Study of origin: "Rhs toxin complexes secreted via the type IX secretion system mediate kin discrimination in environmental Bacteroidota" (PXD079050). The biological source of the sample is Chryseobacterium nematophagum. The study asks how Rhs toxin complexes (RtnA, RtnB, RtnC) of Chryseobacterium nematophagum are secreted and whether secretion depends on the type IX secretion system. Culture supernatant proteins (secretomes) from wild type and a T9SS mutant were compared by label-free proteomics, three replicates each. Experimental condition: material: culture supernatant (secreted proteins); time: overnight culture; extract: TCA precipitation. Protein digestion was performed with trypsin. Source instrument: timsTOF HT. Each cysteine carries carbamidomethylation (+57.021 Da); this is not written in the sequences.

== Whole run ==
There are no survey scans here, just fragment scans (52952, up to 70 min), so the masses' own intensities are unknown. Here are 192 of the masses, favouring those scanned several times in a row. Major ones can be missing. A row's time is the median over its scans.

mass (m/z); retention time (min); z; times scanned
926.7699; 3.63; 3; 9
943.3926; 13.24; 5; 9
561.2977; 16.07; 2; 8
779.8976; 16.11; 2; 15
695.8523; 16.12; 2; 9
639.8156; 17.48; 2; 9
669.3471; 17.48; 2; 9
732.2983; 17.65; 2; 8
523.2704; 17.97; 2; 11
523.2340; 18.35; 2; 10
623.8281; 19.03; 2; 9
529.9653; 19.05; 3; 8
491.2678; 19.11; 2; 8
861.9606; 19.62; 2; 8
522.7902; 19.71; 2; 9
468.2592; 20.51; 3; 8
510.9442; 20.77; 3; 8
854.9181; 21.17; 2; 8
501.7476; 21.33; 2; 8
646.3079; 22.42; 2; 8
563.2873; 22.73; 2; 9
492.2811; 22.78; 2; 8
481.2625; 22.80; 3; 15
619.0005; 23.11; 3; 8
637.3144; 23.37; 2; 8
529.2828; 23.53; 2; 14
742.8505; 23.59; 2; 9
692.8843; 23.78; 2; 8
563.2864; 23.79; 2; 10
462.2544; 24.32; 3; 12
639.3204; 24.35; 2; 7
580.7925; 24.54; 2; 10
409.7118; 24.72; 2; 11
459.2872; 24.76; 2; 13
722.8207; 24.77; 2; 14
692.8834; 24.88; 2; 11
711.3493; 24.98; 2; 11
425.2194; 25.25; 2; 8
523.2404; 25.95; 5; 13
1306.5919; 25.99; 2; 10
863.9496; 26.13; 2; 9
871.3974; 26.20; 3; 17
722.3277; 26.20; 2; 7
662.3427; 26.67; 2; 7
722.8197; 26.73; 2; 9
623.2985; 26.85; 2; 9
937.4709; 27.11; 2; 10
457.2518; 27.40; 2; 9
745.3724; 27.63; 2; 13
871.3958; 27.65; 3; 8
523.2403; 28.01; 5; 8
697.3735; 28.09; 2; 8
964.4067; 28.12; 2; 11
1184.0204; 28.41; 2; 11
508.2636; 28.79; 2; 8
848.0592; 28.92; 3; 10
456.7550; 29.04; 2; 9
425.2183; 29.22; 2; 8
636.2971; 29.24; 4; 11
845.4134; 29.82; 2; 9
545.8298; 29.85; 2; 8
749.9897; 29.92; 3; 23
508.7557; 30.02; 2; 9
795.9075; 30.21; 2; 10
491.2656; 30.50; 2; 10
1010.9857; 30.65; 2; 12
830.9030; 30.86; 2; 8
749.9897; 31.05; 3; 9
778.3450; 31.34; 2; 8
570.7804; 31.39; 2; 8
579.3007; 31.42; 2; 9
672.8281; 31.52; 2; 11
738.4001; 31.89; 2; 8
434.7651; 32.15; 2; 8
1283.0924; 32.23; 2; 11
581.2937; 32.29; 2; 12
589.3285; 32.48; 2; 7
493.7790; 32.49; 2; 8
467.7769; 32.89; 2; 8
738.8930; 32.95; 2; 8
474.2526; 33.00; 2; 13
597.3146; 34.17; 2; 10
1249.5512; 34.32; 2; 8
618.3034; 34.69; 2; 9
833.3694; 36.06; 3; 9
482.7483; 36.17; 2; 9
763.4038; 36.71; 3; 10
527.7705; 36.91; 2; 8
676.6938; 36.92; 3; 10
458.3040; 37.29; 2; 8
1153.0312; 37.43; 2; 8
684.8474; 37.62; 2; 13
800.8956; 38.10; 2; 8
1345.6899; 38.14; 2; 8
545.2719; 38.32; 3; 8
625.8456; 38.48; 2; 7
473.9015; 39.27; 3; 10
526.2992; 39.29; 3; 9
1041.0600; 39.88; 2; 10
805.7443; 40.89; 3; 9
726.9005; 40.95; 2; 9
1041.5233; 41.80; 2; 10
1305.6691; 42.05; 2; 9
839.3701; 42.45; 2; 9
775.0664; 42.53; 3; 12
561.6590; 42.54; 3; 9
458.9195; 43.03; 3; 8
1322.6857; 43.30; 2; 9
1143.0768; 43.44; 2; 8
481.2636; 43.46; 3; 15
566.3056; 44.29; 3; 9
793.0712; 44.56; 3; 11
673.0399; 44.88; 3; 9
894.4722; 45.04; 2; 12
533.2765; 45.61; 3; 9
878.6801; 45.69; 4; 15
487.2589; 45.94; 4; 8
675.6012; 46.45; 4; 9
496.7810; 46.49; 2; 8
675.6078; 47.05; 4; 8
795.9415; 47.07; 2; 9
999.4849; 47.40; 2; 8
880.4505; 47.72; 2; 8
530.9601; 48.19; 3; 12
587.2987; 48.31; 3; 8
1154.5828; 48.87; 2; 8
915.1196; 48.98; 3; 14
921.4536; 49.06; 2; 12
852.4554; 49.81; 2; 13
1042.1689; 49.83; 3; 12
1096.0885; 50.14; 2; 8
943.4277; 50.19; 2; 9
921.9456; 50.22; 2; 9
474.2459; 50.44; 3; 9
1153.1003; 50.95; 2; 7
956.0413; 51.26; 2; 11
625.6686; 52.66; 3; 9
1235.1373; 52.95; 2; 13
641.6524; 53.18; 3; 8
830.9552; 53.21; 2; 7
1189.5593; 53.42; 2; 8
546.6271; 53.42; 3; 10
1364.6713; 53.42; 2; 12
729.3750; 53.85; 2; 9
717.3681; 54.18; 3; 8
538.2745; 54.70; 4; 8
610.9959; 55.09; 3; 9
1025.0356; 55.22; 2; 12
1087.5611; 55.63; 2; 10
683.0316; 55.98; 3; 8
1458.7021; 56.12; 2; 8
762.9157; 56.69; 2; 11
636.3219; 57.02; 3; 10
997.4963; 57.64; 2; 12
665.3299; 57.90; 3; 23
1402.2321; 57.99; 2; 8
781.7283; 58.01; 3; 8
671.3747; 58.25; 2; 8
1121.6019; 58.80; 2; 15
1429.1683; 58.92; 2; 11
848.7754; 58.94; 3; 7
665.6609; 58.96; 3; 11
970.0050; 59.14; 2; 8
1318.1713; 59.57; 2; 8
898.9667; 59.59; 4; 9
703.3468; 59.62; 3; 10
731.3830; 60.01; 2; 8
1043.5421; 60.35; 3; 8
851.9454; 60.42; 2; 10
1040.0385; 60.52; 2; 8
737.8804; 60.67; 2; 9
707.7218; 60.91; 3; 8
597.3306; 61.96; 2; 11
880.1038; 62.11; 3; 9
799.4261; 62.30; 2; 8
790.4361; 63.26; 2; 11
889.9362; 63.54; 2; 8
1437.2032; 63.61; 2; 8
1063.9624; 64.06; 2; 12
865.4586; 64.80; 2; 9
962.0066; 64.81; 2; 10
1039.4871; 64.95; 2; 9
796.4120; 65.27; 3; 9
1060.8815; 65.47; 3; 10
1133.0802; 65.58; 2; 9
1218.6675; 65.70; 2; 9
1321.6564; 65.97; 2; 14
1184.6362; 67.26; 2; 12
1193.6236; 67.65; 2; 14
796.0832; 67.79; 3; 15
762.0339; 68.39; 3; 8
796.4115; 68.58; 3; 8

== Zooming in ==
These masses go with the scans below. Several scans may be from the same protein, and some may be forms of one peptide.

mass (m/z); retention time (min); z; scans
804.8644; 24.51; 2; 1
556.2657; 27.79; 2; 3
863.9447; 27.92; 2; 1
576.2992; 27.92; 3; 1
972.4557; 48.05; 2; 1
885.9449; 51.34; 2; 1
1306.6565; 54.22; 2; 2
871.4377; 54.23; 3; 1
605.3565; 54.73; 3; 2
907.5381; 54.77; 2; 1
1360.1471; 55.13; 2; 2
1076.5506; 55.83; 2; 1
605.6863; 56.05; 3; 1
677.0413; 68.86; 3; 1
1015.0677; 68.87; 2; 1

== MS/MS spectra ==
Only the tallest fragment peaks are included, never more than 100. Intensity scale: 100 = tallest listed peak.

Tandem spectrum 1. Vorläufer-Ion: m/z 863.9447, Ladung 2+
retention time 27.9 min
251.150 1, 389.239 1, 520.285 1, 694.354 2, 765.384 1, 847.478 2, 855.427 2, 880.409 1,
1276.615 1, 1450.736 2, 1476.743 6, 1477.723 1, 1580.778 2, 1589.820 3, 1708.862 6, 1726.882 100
Peak annotations:
- y3, 389.239
- y4, 520.285
- y7, 847.478
- y11, 1276.615
- y13, 1476.743
- y14, 1589.820
- b2, 251.150
- b6, 694.354
- b7, 765.384
- b8, 880.409
- b14, 1580.778
- p-17^2, 855.427
- p, 1726.882
Rank 1: HISINEADKQAMLEK (0.99)
Protein: glycine dehydrogenase (aminomethyl-transferring) (gcvP, A0A3M7TGG4)

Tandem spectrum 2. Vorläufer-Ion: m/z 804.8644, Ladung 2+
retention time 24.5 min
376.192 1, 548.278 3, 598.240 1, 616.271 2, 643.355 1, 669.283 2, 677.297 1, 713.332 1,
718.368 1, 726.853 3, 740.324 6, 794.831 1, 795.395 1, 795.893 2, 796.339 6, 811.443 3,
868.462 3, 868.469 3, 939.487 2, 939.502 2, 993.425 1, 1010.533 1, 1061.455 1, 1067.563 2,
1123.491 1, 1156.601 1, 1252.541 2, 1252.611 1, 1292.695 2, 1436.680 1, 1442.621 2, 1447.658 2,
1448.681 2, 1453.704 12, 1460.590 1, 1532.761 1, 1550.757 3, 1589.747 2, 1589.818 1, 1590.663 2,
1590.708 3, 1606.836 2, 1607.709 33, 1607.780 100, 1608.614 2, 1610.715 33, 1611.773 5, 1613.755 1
Peak annotations:
- y5, 548.278
- y9, 993.425
- y12, 1252.541
- y13^2, 677.297
- b7, 616.271
- b11, 1061.455
- p-17^2, 796.339
Rank 1: SPATMGADCAVGTSQR (0.90)
Protein: glycine dehydrogenase (aminomethyl-transferring) (gcvP, A0A3M7TGG4)

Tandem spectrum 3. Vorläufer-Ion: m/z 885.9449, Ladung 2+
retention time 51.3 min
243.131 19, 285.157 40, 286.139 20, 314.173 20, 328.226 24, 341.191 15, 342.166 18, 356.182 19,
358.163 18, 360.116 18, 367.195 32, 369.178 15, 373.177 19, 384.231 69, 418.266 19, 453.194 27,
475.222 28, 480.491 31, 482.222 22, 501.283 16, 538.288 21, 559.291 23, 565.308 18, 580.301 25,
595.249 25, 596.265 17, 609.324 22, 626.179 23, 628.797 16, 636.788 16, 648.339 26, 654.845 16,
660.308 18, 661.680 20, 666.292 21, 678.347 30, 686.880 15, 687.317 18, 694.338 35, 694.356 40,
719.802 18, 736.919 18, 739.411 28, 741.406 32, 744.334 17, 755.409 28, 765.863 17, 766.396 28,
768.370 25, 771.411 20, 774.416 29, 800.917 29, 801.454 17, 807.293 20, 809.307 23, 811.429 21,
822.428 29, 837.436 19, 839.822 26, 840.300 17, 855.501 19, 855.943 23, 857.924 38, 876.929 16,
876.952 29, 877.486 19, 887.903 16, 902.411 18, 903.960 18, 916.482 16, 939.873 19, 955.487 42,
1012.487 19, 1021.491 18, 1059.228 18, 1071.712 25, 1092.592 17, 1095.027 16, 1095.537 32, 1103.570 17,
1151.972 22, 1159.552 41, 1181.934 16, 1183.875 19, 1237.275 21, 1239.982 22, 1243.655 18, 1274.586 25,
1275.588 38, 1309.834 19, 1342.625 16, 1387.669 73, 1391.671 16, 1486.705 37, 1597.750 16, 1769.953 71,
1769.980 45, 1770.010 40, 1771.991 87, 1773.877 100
Peak annotations:
- y4, 538.288
- y6, 766.396
- y9, 1159.552
- y10, 1274.586
- y11, 1387.669
- y11^2, 694.338
- b3, 285.157
- b4, 384.231
- y10-18^2, 628.797
- b4-17, 367.195
- y10+i, 1275.588
Rank 1: NGIVLDYTEDIVEYK (0.90)
Protein: glycine dehydrogenase (aminomethyl-transferring) (gcvP, A0A3M7TGG4)

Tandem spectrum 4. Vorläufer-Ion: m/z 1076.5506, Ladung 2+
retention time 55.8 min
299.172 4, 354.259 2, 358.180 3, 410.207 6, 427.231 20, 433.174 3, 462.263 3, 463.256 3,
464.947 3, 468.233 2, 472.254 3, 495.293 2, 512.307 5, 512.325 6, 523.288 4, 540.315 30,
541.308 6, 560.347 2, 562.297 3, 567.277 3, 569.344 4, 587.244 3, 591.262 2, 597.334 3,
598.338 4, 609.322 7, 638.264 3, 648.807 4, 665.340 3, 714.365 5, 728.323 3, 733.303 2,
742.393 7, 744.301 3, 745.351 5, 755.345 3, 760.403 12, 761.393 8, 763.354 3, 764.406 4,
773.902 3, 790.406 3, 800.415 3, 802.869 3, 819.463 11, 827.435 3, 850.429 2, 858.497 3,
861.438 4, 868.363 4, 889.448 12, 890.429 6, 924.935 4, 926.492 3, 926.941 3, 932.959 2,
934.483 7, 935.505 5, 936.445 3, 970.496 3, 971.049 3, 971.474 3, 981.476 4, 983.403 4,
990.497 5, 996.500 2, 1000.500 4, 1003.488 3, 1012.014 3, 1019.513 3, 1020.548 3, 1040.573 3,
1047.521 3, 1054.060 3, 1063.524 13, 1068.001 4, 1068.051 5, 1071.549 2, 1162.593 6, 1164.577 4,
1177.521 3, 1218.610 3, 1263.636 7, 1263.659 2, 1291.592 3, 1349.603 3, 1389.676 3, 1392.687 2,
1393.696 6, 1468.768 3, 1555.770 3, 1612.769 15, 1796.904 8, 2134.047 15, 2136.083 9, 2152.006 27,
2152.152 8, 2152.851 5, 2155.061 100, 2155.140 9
Peak annotations:
- y4, 462.263
- y5, 609.322
- y7, 819.463
- y8, 934.483
- y9, 1063.524
- y10, 1162.593
- y11, 1263.636
- y12, 1392.687
- y13, 1555.770
- y14, 1612.769
- y16, 1796.904
- y18^2, 1019.513
- b5, 427.231
- b6, 540.315
- b7, 597.334
- b8, 760.403
- b9, 889.448
- b10, 990.497
- b12, 1218.610
- y16-17^2, 890.429
- b5-17, 410.207
- b6-17, 523.288
- b8-18, 742.393
- b11-18, 1071.549
- a7, 569.344
- p-17^2, 1068.051
- internal GLQ, 299.172
Rank 1: GGLQALGYETVEDPIFDTVK (0.99)
Protein: glycine dehydrogenase (aminomethyl-transferring) (gcvP, A0A3M7TGG4)

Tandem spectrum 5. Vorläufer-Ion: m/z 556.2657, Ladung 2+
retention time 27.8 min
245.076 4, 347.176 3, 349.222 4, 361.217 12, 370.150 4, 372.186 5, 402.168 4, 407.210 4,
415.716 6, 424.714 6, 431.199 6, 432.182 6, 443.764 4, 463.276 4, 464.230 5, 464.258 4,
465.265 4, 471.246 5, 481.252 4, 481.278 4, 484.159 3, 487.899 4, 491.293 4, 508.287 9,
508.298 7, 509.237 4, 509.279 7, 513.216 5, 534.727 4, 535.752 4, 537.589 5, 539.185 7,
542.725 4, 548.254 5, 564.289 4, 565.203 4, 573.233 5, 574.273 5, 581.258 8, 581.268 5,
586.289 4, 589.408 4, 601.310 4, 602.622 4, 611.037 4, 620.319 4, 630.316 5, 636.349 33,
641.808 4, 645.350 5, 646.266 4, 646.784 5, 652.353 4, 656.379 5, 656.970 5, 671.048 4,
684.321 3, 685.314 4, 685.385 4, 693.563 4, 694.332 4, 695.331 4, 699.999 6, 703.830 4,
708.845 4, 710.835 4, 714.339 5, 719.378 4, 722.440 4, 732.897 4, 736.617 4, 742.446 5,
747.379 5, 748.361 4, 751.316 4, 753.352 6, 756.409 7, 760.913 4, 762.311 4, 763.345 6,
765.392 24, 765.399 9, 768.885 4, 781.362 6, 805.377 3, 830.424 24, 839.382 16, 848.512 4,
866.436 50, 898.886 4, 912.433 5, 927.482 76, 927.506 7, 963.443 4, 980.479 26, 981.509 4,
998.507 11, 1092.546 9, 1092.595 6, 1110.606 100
Peak annotations:
- y3, 361.217
- y4, 508.287
- y5, 636.349
- y6, 765.392
- y7, 866.436
- y8, 980.479
- b6, 751.316
- y6-18, 747.379
- y6-17, 748.361
- y7-18^2, 424.714
- y8-17, 963.443
Rank 1: MNTEQFVSR (0.99)
Protein: glycine dehydrogenase (aminomethyl-transferring) (gcvP, A0A3M7TGG4)

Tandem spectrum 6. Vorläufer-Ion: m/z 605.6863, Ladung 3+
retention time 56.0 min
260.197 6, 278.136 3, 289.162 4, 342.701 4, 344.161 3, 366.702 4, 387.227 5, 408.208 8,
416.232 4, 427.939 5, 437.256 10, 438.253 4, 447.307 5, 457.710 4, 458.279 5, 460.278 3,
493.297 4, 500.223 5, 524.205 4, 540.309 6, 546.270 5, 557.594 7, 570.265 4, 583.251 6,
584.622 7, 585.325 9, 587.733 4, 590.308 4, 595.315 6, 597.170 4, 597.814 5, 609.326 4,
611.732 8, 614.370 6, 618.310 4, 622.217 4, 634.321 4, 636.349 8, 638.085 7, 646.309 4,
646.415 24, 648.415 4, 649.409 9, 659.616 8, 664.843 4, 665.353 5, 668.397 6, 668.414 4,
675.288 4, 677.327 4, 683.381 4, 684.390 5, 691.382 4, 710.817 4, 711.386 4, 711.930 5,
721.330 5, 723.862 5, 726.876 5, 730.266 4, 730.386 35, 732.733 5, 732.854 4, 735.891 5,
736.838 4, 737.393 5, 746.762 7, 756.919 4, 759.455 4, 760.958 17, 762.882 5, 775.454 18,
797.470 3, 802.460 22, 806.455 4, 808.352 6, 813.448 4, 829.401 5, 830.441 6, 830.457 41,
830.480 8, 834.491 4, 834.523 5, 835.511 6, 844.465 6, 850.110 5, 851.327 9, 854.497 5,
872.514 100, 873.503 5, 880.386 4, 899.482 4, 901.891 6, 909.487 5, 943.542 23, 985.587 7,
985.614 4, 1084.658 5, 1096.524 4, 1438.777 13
Peak annotations:
- y2, 260.197
- y6, 646.415
- y7, 775.454
- y8, 872.514
- y9, 985.587
- y9^2, 493.297
- y10, 1084.658
- y14^2, 760.958
- y15^2, 834.491
- b5, 618.310
- b7, 830.457
- b8, 943.542
- b10^2, 585.325
- y8-18, 854.497
- b13-18, 1438.777
- a5, 590.308
- a7, 802.460
- internal TVSV, 387.227
Rank 1: FFVSHLVLPQ(deam)TVSVLK (0.99)
Protein: glycine dehydrogenase (aminomethyl-transferring) (gcvP, A0A3M7TGG4)

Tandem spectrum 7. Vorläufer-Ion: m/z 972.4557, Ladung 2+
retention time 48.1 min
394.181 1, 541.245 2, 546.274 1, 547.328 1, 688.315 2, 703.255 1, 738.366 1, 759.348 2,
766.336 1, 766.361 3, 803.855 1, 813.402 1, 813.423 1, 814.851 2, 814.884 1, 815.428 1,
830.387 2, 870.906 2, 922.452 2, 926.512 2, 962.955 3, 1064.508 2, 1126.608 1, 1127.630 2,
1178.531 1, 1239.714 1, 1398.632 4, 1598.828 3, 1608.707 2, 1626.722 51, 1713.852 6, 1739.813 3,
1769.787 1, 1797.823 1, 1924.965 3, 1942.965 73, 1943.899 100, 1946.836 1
Peak annotations:
- y3, 394.181
- y4, 541.245
- y5, 688.315
- y6, 759.348
- y7, 830.387
- y9, 1064.508
- y11, 1178.531
- y13, 1398.632
- y15, 1626.722
- y16, 1739.813
- b5, 546.274
- b7, 766.361
- b17, 1797.823
- y15-18, 1608.707
- a7, 738.366
- a17, 1769.787
- p, 1943.899
Rank 1: FGIPMGYGGPHAAFFSCK (0.99)
Protein: glycine dehydrogenase (aminomethyl-transferring) (gcvP, A0A3M7TGG4)

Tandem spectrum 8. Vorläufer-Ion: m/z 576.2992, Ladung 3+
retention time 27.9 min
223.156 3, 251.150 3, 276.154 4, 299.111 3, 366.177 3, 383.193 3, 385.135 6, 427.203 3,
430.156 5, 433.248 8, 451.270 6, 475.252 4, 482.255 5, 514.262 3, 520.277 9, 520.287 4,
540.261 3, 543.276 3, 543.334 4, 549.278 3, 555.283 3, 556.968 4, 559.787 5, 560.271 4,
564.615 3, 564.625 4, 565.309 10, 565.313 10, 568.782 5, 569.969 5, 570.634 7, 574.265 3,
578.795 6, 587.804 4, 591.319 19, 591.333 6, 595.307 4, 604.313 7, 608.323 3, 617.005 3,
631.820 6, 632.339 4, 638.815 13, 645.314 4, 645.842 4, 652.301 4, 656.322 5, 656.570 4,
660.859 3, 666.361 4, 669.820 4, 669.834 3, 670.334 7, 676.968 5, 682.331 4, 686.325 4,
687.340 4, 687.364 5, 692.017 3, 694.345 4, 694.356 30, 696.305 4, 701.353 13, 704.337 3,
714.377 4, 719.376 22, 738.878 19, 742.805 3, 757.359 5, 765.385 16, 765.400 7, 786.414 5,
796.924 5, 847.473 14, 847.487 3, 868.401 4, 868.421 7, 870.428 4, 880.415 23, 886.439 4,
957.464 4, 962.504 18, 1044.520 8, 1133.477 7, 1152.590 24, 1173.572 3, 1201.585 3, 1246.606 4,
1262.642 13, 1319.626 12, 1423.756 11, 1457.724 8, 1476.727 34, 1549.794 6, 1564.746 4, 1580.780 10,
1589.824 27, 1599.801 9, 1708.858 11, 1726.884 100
The same neutral mass as scan 1, in a different charge state and at about the same time. The peaks in common include scan 1's b6, b7, b8, b14, y4, y7, y13 and y14.
Peak annotations:
- y2, 276.154
- y4, 520.277
- y5, 591.319
- y6, 719.376
- y7, 847.473
- y8, 962.504
- y11^2, 638.815
- y13, 1476.727
- y13^2, 738.878
- y14, 1589.824
- b2, 251.150
- b4, 451.270
- b5, 565.309
- b6, 694.356
- b7, 765.385
- b7^2, 383.193
- b8, 880.415
- b10^2, 568.782
- b11^2, 604.313
- b12^2, 669.834
- b14, 1580.780
- y6-18, 701.353
- y14-18^2, 786.414
- b4-18, 433.248
- b10-18^2, 559.787
- b10-17^2, 560.271
- b11-18^2, 595.307
- a2, 223.156
- a6, 666.361
- p, 1726.884
- internal NEAD, 430.156
Rank 1: HISINEADKQAMLEK (0.99)
Protein: glycine dehydrogenase (aminomethyl-transferring) (gcvP, A0A3M7TGG4)

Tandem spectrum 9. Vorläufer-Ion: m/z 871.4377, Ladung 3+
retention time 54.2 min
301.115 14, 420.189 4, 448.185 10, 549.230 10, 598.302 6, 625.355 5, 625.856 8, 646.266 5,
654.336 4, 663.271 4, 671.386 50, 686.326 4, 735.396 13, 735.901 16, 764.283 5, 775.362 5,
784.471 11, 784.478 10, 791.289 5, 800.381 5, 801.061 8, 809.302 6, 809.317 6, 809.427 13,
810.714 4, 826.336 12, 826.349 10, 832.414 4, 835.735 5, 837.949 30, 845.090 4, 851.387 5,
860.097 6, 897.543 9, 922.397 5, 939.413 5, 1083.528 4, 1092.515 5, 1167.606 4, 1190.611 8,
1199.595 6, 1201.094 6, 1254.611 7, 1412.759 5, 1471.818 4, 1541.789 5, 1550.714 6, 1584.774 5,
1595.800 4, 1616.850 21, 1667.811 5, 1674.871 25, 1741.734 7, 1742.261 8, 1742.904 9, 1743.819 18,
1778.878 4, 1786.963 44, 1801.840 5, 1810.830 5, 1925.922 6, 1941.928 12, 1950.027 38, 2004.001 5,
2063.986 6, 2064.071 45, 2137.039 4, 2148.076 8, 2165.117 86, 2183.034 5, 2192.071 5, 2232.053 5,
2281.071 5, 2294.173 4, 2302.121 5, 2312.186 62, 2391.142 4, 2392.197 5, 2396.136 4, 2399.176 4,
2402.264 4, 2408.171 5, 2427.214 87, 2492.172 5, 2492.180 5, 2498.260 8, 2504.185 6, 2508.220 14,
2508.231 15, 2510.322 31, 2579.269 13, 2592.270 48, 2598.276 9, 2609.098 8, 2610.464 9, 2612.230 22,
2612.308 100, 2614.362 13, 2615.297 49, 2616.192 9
Peak annotations:
- y6, 671.386
- y7, 784.471
- y8, 897.543
- y11^2, 625.355
- y12, 1412.759
- y13^2, 735.396
- y14, 1616.850
- y16, 1786.963
- y17, 1950.027
- y18, 2064.071
- y19, 2165.117
- y20, 2312.186
- y21, 2427.214
- y22, 2498.260
- b3, 301.115
- b4, 448.185
- b5, 549.230
- b6, 663.271
- b7, 826.336
- b8, 939.413
- b17, 1941.928
- y19-17, 2148.076
- y20-18, 2294.173
- b7-17, 809.317
- b8-17, 922.397
- b16-18, 1810.830
- a4, 420.189
- p, 2612.308
- y13^2+i, 735.901
Rank 1: NADFTNYIGFGYHNTLLPSAIQR (0.99)
Protein: glycine dehydrogenase (aminomethyl-transferring) (gcvP, A0A3M7TGG4)

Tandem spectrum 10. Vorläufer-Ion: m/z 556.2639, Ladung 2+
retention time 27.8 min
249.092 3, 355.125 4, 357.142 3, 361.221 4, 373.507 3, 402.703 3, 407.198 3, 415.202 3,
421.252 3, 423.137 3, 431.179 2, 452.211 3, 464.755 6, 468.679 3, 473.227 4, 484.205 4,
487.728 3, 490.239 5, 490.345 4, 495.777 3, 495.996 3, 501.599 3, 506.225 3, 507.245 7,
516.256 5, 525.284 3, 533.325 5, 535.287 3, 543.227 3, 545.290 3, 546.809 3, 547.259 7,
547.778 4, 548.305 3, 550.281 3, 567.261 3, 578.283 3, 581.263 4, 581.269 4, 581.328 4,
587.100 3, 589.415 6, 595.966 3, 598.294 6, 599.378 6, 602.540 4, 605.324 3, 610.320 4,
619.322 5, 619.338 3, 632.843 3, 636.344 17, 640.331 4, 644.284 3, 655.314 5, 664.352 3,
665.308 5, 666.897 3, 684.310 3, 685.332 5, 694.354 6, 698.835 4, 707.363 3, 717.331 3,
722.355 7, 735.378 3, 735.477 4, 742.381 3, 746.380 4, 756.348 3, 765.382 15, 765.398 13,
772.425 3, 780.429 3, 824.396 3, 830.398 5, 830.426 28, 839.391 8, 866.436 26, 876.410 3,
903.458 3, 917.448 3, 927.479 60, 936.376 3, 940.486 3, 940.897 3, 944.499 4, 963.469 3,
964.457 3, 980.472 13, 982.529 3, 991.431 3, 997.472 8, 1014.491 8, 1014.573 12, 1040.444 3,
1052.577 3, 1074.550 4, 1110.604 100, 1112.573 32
The same precursor as scan 5 and at about the same time. The peaks in common include that scan's y3, y5, y6, y7 and y8.
Peak annotations:
- y3, 361.221
- y5, 636.344
- y6, 765.382
- y7, 866.436
- y8, 980.472
- y5-17, 619.322
- y8-17, 963.469
- p-18^2, 547.259
Rank 1: MNTEQFVSR (0.90)
Protein: glycine dehydrogenase (aminomethyl-transferring) (gcvP, A0A3M7TGG4)

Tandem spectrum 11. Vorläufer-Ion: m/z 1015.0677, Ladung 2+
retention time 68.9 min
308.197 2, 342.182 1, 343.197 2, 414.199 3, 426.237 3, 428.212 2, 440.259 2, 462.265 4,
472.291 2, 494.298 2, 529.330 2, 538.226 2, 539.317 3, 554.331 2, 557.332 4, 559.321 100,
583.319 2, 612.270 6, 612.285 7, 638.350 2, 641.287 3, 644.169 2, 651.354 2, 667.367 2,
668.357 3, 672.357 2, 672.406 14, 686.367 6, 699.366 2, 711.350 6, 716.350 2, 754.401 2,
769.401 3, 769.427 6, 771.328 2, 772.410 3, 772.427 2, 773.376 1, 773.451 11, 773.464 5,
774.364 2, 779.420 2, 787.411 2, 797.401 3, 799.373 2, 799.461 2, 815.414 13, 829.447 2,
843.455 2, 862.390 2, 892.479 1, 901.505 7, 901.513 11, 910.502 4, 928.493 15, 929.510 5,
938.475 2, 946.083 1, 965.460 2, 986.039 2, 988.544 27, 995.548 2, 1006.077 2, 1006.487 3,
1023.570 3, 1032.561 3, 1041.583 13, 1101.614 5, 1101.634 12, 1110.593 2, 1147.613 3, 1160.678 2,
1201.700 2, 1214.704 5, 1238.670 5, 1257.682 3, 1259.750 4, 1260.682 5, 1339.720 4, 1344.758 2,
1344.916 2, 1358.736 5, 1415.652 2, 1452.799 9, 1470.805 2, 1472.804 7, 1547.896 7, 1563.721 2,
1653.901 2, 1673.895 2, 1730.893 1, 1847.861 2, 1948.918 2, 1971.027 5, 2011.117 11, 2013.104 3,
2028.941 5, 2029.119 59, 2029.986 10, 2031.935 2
Peak annotations:
- y4, 462.265
- y5, 559.321
- y6, 672.406
- y7, 773.451
- y8, 901.513
- y9, 988.544
- y10, 1101.634
- y11, 1214.704
- y13, 1472.804
- b6, 557.332
- b7, 686.367
- b8, 815.414
- b9, 928.493
- b10, 1041.583
- b14, 1470.805
- b5-18, 426.237
- b6-18, 539.317
- b7-18, 668.357
- b8-18, 797.401
- b9-18, 910.502
- b10-18, 1023.570
- b11-18, 1110.593
- b12-18, 1238.670
- b13-18, 1339.720
- b14-18, 1452.799
- p, 2029.119
- internal QTI, 343.197
Rank 1: IGVSSIEELLSQTIPSSIR (0.99)
Protein: glycine dehydrogenase (aminomethyl-transferring) (gcvP, A0A3M7TGG4)

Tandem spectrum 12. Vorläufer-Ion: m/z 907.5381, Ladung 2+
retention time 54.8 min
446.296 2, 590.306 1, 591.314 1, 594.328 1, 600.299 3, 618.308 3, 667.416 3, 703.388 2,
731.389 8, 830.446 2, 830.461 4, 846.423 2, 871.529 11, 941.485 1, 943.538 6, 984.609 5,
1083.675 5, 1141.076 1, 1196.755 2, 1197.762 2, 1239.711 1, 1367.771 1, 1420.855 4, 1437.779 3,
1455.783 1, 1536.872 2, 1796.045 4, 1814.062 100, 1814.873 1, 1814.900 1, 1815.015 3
Compared with scan 6, the neutral mass is about 0.98 Da lighter. Shared peaks include that scan's b5, b7 and b8. Moved by the same mass: scan 6's y8 to 871.529, y9 to 984.609, y10 to 1083.675.
Peak annotations:
- y4, 446.296
- y8, 871.529
- y9, 984.609
- y10, 1083.675
- y11, 1196.755
- y12^2, 667.416
- y13, 1420.855
- b5, 618.308
- b6, 731.389
- b7, 830.461
- b8, 943.538
- b13, 1455.783
- b5-18, 600.299
- b13-18, 1437.779
- b14-18, 1536.872
- a5, 590.306
- a6, 703.388
- p, 1814.062
- y11+i, 1197.762
Rank 1: FFVSHLVLPQTVSVLK (0.99)
Protein: glycine dehydrogenase (aminomethyl-transferring) (gcvP, A0A3M7TGG4)

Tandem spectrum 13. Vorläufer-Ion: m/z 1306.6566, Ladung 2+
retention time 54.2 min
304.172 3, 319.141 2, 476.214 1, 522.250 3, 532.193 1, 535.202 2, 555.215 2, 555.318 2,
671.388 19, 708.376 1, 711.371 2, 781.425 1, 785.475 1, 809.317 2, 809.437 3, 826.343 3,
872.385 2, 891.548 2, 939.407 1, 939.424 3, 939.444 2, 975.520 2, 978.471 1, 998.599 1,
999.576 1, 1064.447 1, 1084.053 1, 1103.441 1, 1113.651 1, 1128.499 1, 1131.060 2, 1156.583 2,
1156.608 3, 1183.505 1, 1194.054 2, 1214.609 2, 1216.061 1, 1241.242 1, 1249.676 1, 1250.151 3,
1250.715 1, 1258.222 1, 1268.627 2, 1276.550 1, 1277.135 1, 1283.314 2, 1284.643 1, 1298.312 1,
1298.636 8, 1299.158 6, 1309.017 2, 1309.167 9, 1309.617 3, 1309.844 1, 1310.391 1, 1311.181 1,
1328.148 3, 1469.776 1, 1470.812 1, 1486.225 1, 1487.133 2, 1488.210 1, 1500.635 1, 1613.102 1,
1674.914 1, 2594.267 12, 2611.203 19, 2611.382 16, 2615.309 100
The same neutral mass as scan 9, in a different charge state and at about the same time. Shared peaks include scan 9's b7, b8 and y6.
Peak annotations:
- y6, 671.388
- y9, 998.599
- y13, 1469.776
- y17^2, 975.520
- y20^2, 1156.583
- b7, 826.343
- b8, 939.424
- b13, 1500.635
- b7-17, 809.317
- b11-17, 1183.505
Rank 1: NADFTNYIGFGYHNTLLPSAIQR (0.90)
Protein: glycine dehydrogenase (aminomethyl-transferring) (gcvP, A0A3M7TGG4)

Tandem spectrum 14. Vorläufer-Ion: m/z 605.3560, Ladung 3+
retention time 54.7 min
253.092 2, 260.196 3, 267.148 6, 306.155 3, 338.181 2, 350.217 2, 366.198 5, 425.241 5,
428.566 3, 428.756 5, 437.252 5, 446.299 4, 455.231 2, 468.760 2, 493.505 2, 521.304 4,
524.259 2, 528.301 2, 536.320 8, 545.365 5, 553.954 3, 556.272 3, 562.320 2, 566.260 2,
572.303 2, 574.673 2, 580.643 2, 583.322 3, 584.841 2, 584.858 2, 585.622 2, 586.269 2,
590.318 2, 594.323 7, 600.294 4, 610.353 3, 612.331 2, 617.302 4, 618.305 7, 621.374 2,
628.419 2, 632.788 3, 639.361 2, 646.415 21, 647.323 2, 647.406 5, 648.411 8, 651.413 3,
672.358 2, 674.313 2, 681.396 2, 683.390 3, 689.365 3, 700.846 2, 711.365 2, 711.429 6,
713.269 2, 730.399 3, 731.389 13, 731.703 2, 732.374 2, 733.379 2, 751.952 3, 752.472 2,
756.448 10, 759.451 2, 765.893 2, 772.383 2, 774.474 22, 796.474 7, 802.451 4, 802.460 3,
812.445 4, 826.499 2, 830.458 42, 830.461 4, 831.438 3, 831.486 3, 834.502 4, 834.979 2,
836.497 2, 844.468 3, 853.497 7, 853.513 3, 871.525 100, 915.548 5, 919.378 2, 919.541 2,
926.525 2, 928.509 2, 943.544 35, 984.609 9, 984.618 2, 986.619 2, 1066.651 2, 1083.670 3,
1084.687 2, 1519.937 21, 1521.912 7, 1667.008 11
The same neutral mass as scan 12, at another charge and at about the same time. Shared peaks include that scan's b5, b6, b7, b8, y4, y8, y9 and y10.
Peak annotations:
- y2, 260.196
- y4, 446.299
- y5, 545.365
- y6, 646.415
- y7, 774.474
- y8, 871.525
- y9, 984.609
- y10, 1083.670
- y14, 1519.937
- y15, 1667.008
- b5, 618.305
- b6, 731.389
- b6^2, 366.198
- b7, 830.458
- b8, 943.544
- y8-18, 853.513
- y10-17, 1066.651
- y14-17^2, 751.952
- b5-18, 600.294
- b7-18, 812.445
- a2, 267.148
- a7, 802.460
- a8, 915.548
- internal SHL, 338.181
- internal HLV, 350.217
- internal VSHL, 437.252
Rank 1: FFVSHLVLPQTVSVLK (0.99)
Protein: glycine dehydrogenase (aminomethyl-transferring) (gcvP, A0A3M7TGG4)

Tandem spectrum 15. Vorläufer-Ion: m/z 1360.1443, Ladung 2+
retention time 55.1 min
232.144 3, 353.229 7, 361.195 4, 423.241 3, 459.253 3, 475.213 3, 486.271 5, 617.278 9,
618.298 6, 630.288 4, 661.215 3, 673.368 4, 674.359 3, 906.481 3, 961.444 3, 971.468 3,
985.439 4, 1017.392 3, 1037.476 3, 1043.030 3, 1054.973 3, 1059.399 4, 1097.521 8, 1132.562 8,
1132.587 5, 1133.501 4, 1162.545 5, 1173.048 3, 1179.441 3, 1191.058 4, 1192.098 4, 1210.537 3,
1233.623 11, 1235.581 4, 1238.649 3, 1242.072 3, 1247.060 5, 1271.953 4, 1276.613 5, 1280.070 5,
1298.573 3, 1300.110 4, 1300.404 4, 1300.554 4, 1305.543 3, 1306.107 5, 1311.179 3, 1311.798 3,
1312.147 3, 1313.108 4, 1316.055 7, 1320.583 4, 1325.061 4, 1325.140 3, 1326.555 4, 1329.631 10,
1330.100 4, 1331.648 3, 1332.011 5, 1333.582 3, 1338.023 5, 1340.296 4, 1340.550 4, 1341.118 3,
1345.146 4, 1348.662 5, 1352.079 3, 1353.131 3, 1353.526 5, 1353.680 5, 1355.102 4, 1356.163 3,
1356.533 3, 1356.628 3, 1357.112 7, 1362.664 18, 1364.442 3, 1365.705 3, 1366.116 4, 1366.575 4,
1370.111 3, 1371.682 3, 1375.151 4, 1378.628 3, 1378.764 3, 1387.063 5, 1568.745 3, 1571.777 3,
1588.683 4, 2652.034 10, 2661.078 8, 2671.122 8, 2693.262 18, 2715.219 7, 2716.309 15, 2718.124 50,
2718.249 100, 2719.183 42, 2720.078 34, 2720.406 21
Peak annotations:
- y2, 232.144
- y6, 673.368
- y10, 1132.562
- y11, 1233.623
- y14, 1568.745
- y20^2, 1173.048
- b5, 618.298
- b9-18, 1133.501
Rank 1: NIFENPSWYTAYTPYQAEIAQGR (0.90)
Protein: glycine dehydrogenase (aminomethyl-transferring) (gcvP, A0A3M7TGG4)

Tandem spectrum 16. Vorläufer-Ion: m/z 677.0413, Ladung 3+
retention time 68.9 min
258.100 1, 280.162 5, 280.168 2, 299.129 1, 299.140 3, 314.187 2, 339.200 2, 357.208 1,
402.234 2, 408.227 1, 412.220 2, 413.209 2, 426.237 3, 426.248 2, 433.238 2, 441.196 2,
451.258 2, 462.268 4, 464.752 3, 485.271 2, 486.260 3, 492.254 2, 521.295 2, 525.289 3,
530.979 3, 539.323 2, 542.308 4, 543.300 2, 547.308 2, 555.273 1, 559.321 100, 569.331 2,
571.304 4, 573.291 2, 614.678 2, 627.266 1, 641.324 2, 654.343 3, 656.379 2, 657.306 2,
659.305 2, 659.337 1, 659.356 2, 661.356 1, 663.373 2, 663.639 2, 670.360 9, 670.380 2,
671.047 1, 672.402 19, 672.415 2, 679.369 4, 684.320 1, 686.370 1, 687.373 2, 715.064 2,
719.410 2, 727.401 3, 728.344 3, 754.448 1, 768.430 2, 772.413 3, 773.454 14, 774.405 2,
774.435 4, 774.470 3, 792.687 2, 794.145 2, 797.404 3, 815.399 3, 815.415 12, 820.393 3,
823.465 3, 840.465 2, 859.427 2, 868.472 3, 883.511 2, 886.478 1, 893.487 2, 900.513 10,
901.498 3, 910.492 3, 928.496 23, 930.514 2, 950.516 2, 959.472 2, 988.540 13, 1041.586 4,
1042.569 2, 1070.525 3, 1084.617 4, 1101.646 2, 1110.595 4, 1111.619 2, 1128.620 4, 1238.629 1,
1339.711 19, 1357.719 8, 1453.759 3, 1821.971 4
The same neutral mass as scan 11, in a different charge state and at about the same time. Recurring here: that scan's b10, y4, y5, y6, y7, y8, y9 and y10.
Peak annotations:
- y4, 462.268
- y5, 559.321
- y5^2, 280.162
- y6, 672.402
- y7, 773.454
- y8, 901.498
- y8^2, 451.258
- y9, 988.540
- y10, 1101.646
- b4, 357.208
- b7, 686.370
- b8, 815.415
- b9, 928.496
- b10, 1041.586
- b11, 1128.620
- b13, 1357.719
- y8-18, 883.511
- y9-17^2, 486.260
- y10-17, 1084.617
- y10-18^2, 542.308
- y12-18^2, 663.373
- b4-18, 339.200
- b5-18, 426.237
- b6-18, 539.323
- b8-18, 797.404
- b9-18, 910.492
- b11-18, 1110.595
- b13-18, 1339.711
- b14-17, 1453.759
- p-18^3, 671.047
Rank 1: IGVSSIEELLSQTIPSSIR (0.99)
Protein: glycine dehydrogenase (aminomethyl-transferring) (gcvP, A0A3M7TGG4)

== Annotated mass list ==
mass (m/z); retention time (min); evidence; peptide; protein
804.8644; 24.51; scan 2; SPATMGADCAVGTSQR; gcvP
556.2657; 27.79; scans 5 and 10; MNTEQFVSR; gcvP
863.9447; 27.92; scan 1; HISINEADKQAMLEK; gcvP
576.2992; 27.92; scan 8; HISINEADKQAMLEK; gcvP
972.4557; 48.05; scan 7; FGIPMGYGGPHAAFFSCK; gcvP
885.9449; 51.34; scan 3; NGIVLDYTEDIVEYK; gcvP
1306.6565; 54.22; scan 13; NADFTNYIGFGYHNTLLPSAIQR; gcvP
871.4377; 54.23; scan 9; NADFTNYIGFGYHNTLLPSAIQR; gcvP
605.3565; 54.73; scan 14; FFVSHLVLPQTVSVLK; gcvP
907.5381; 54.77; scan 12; FFVSHLVLPQTVSVLK; gcvP
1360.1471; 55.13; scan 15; NIFENPSWYTAYTPYQAEIAQGR; gcvP
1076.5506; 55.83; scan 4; GGLQALGYETVEDPIFDTVK; gcvP
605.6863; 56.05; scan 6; FFVSHLVLPQ(deam)TVSVLK; gcvP
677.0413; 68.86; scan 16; IGVSSIEELLSQTIPSSIR; gcvP
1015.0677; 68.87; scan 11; IGVSSIEELLSQTIPSSIR; gcvP

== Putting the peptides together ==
- Scans 1, 2, 3, 4, 5, 6, 7, 8, 9, 10, 11, 12, 13, 14, 15 and 16: 10 peptides of glycine dehydrogenase (aminomethyl-transferring) (gcvP, A0A3M7TGG4). These scans cover residues 1-43, 70-115, 169-184, 219-233, 253-286 and 369-388 of its 952 residues.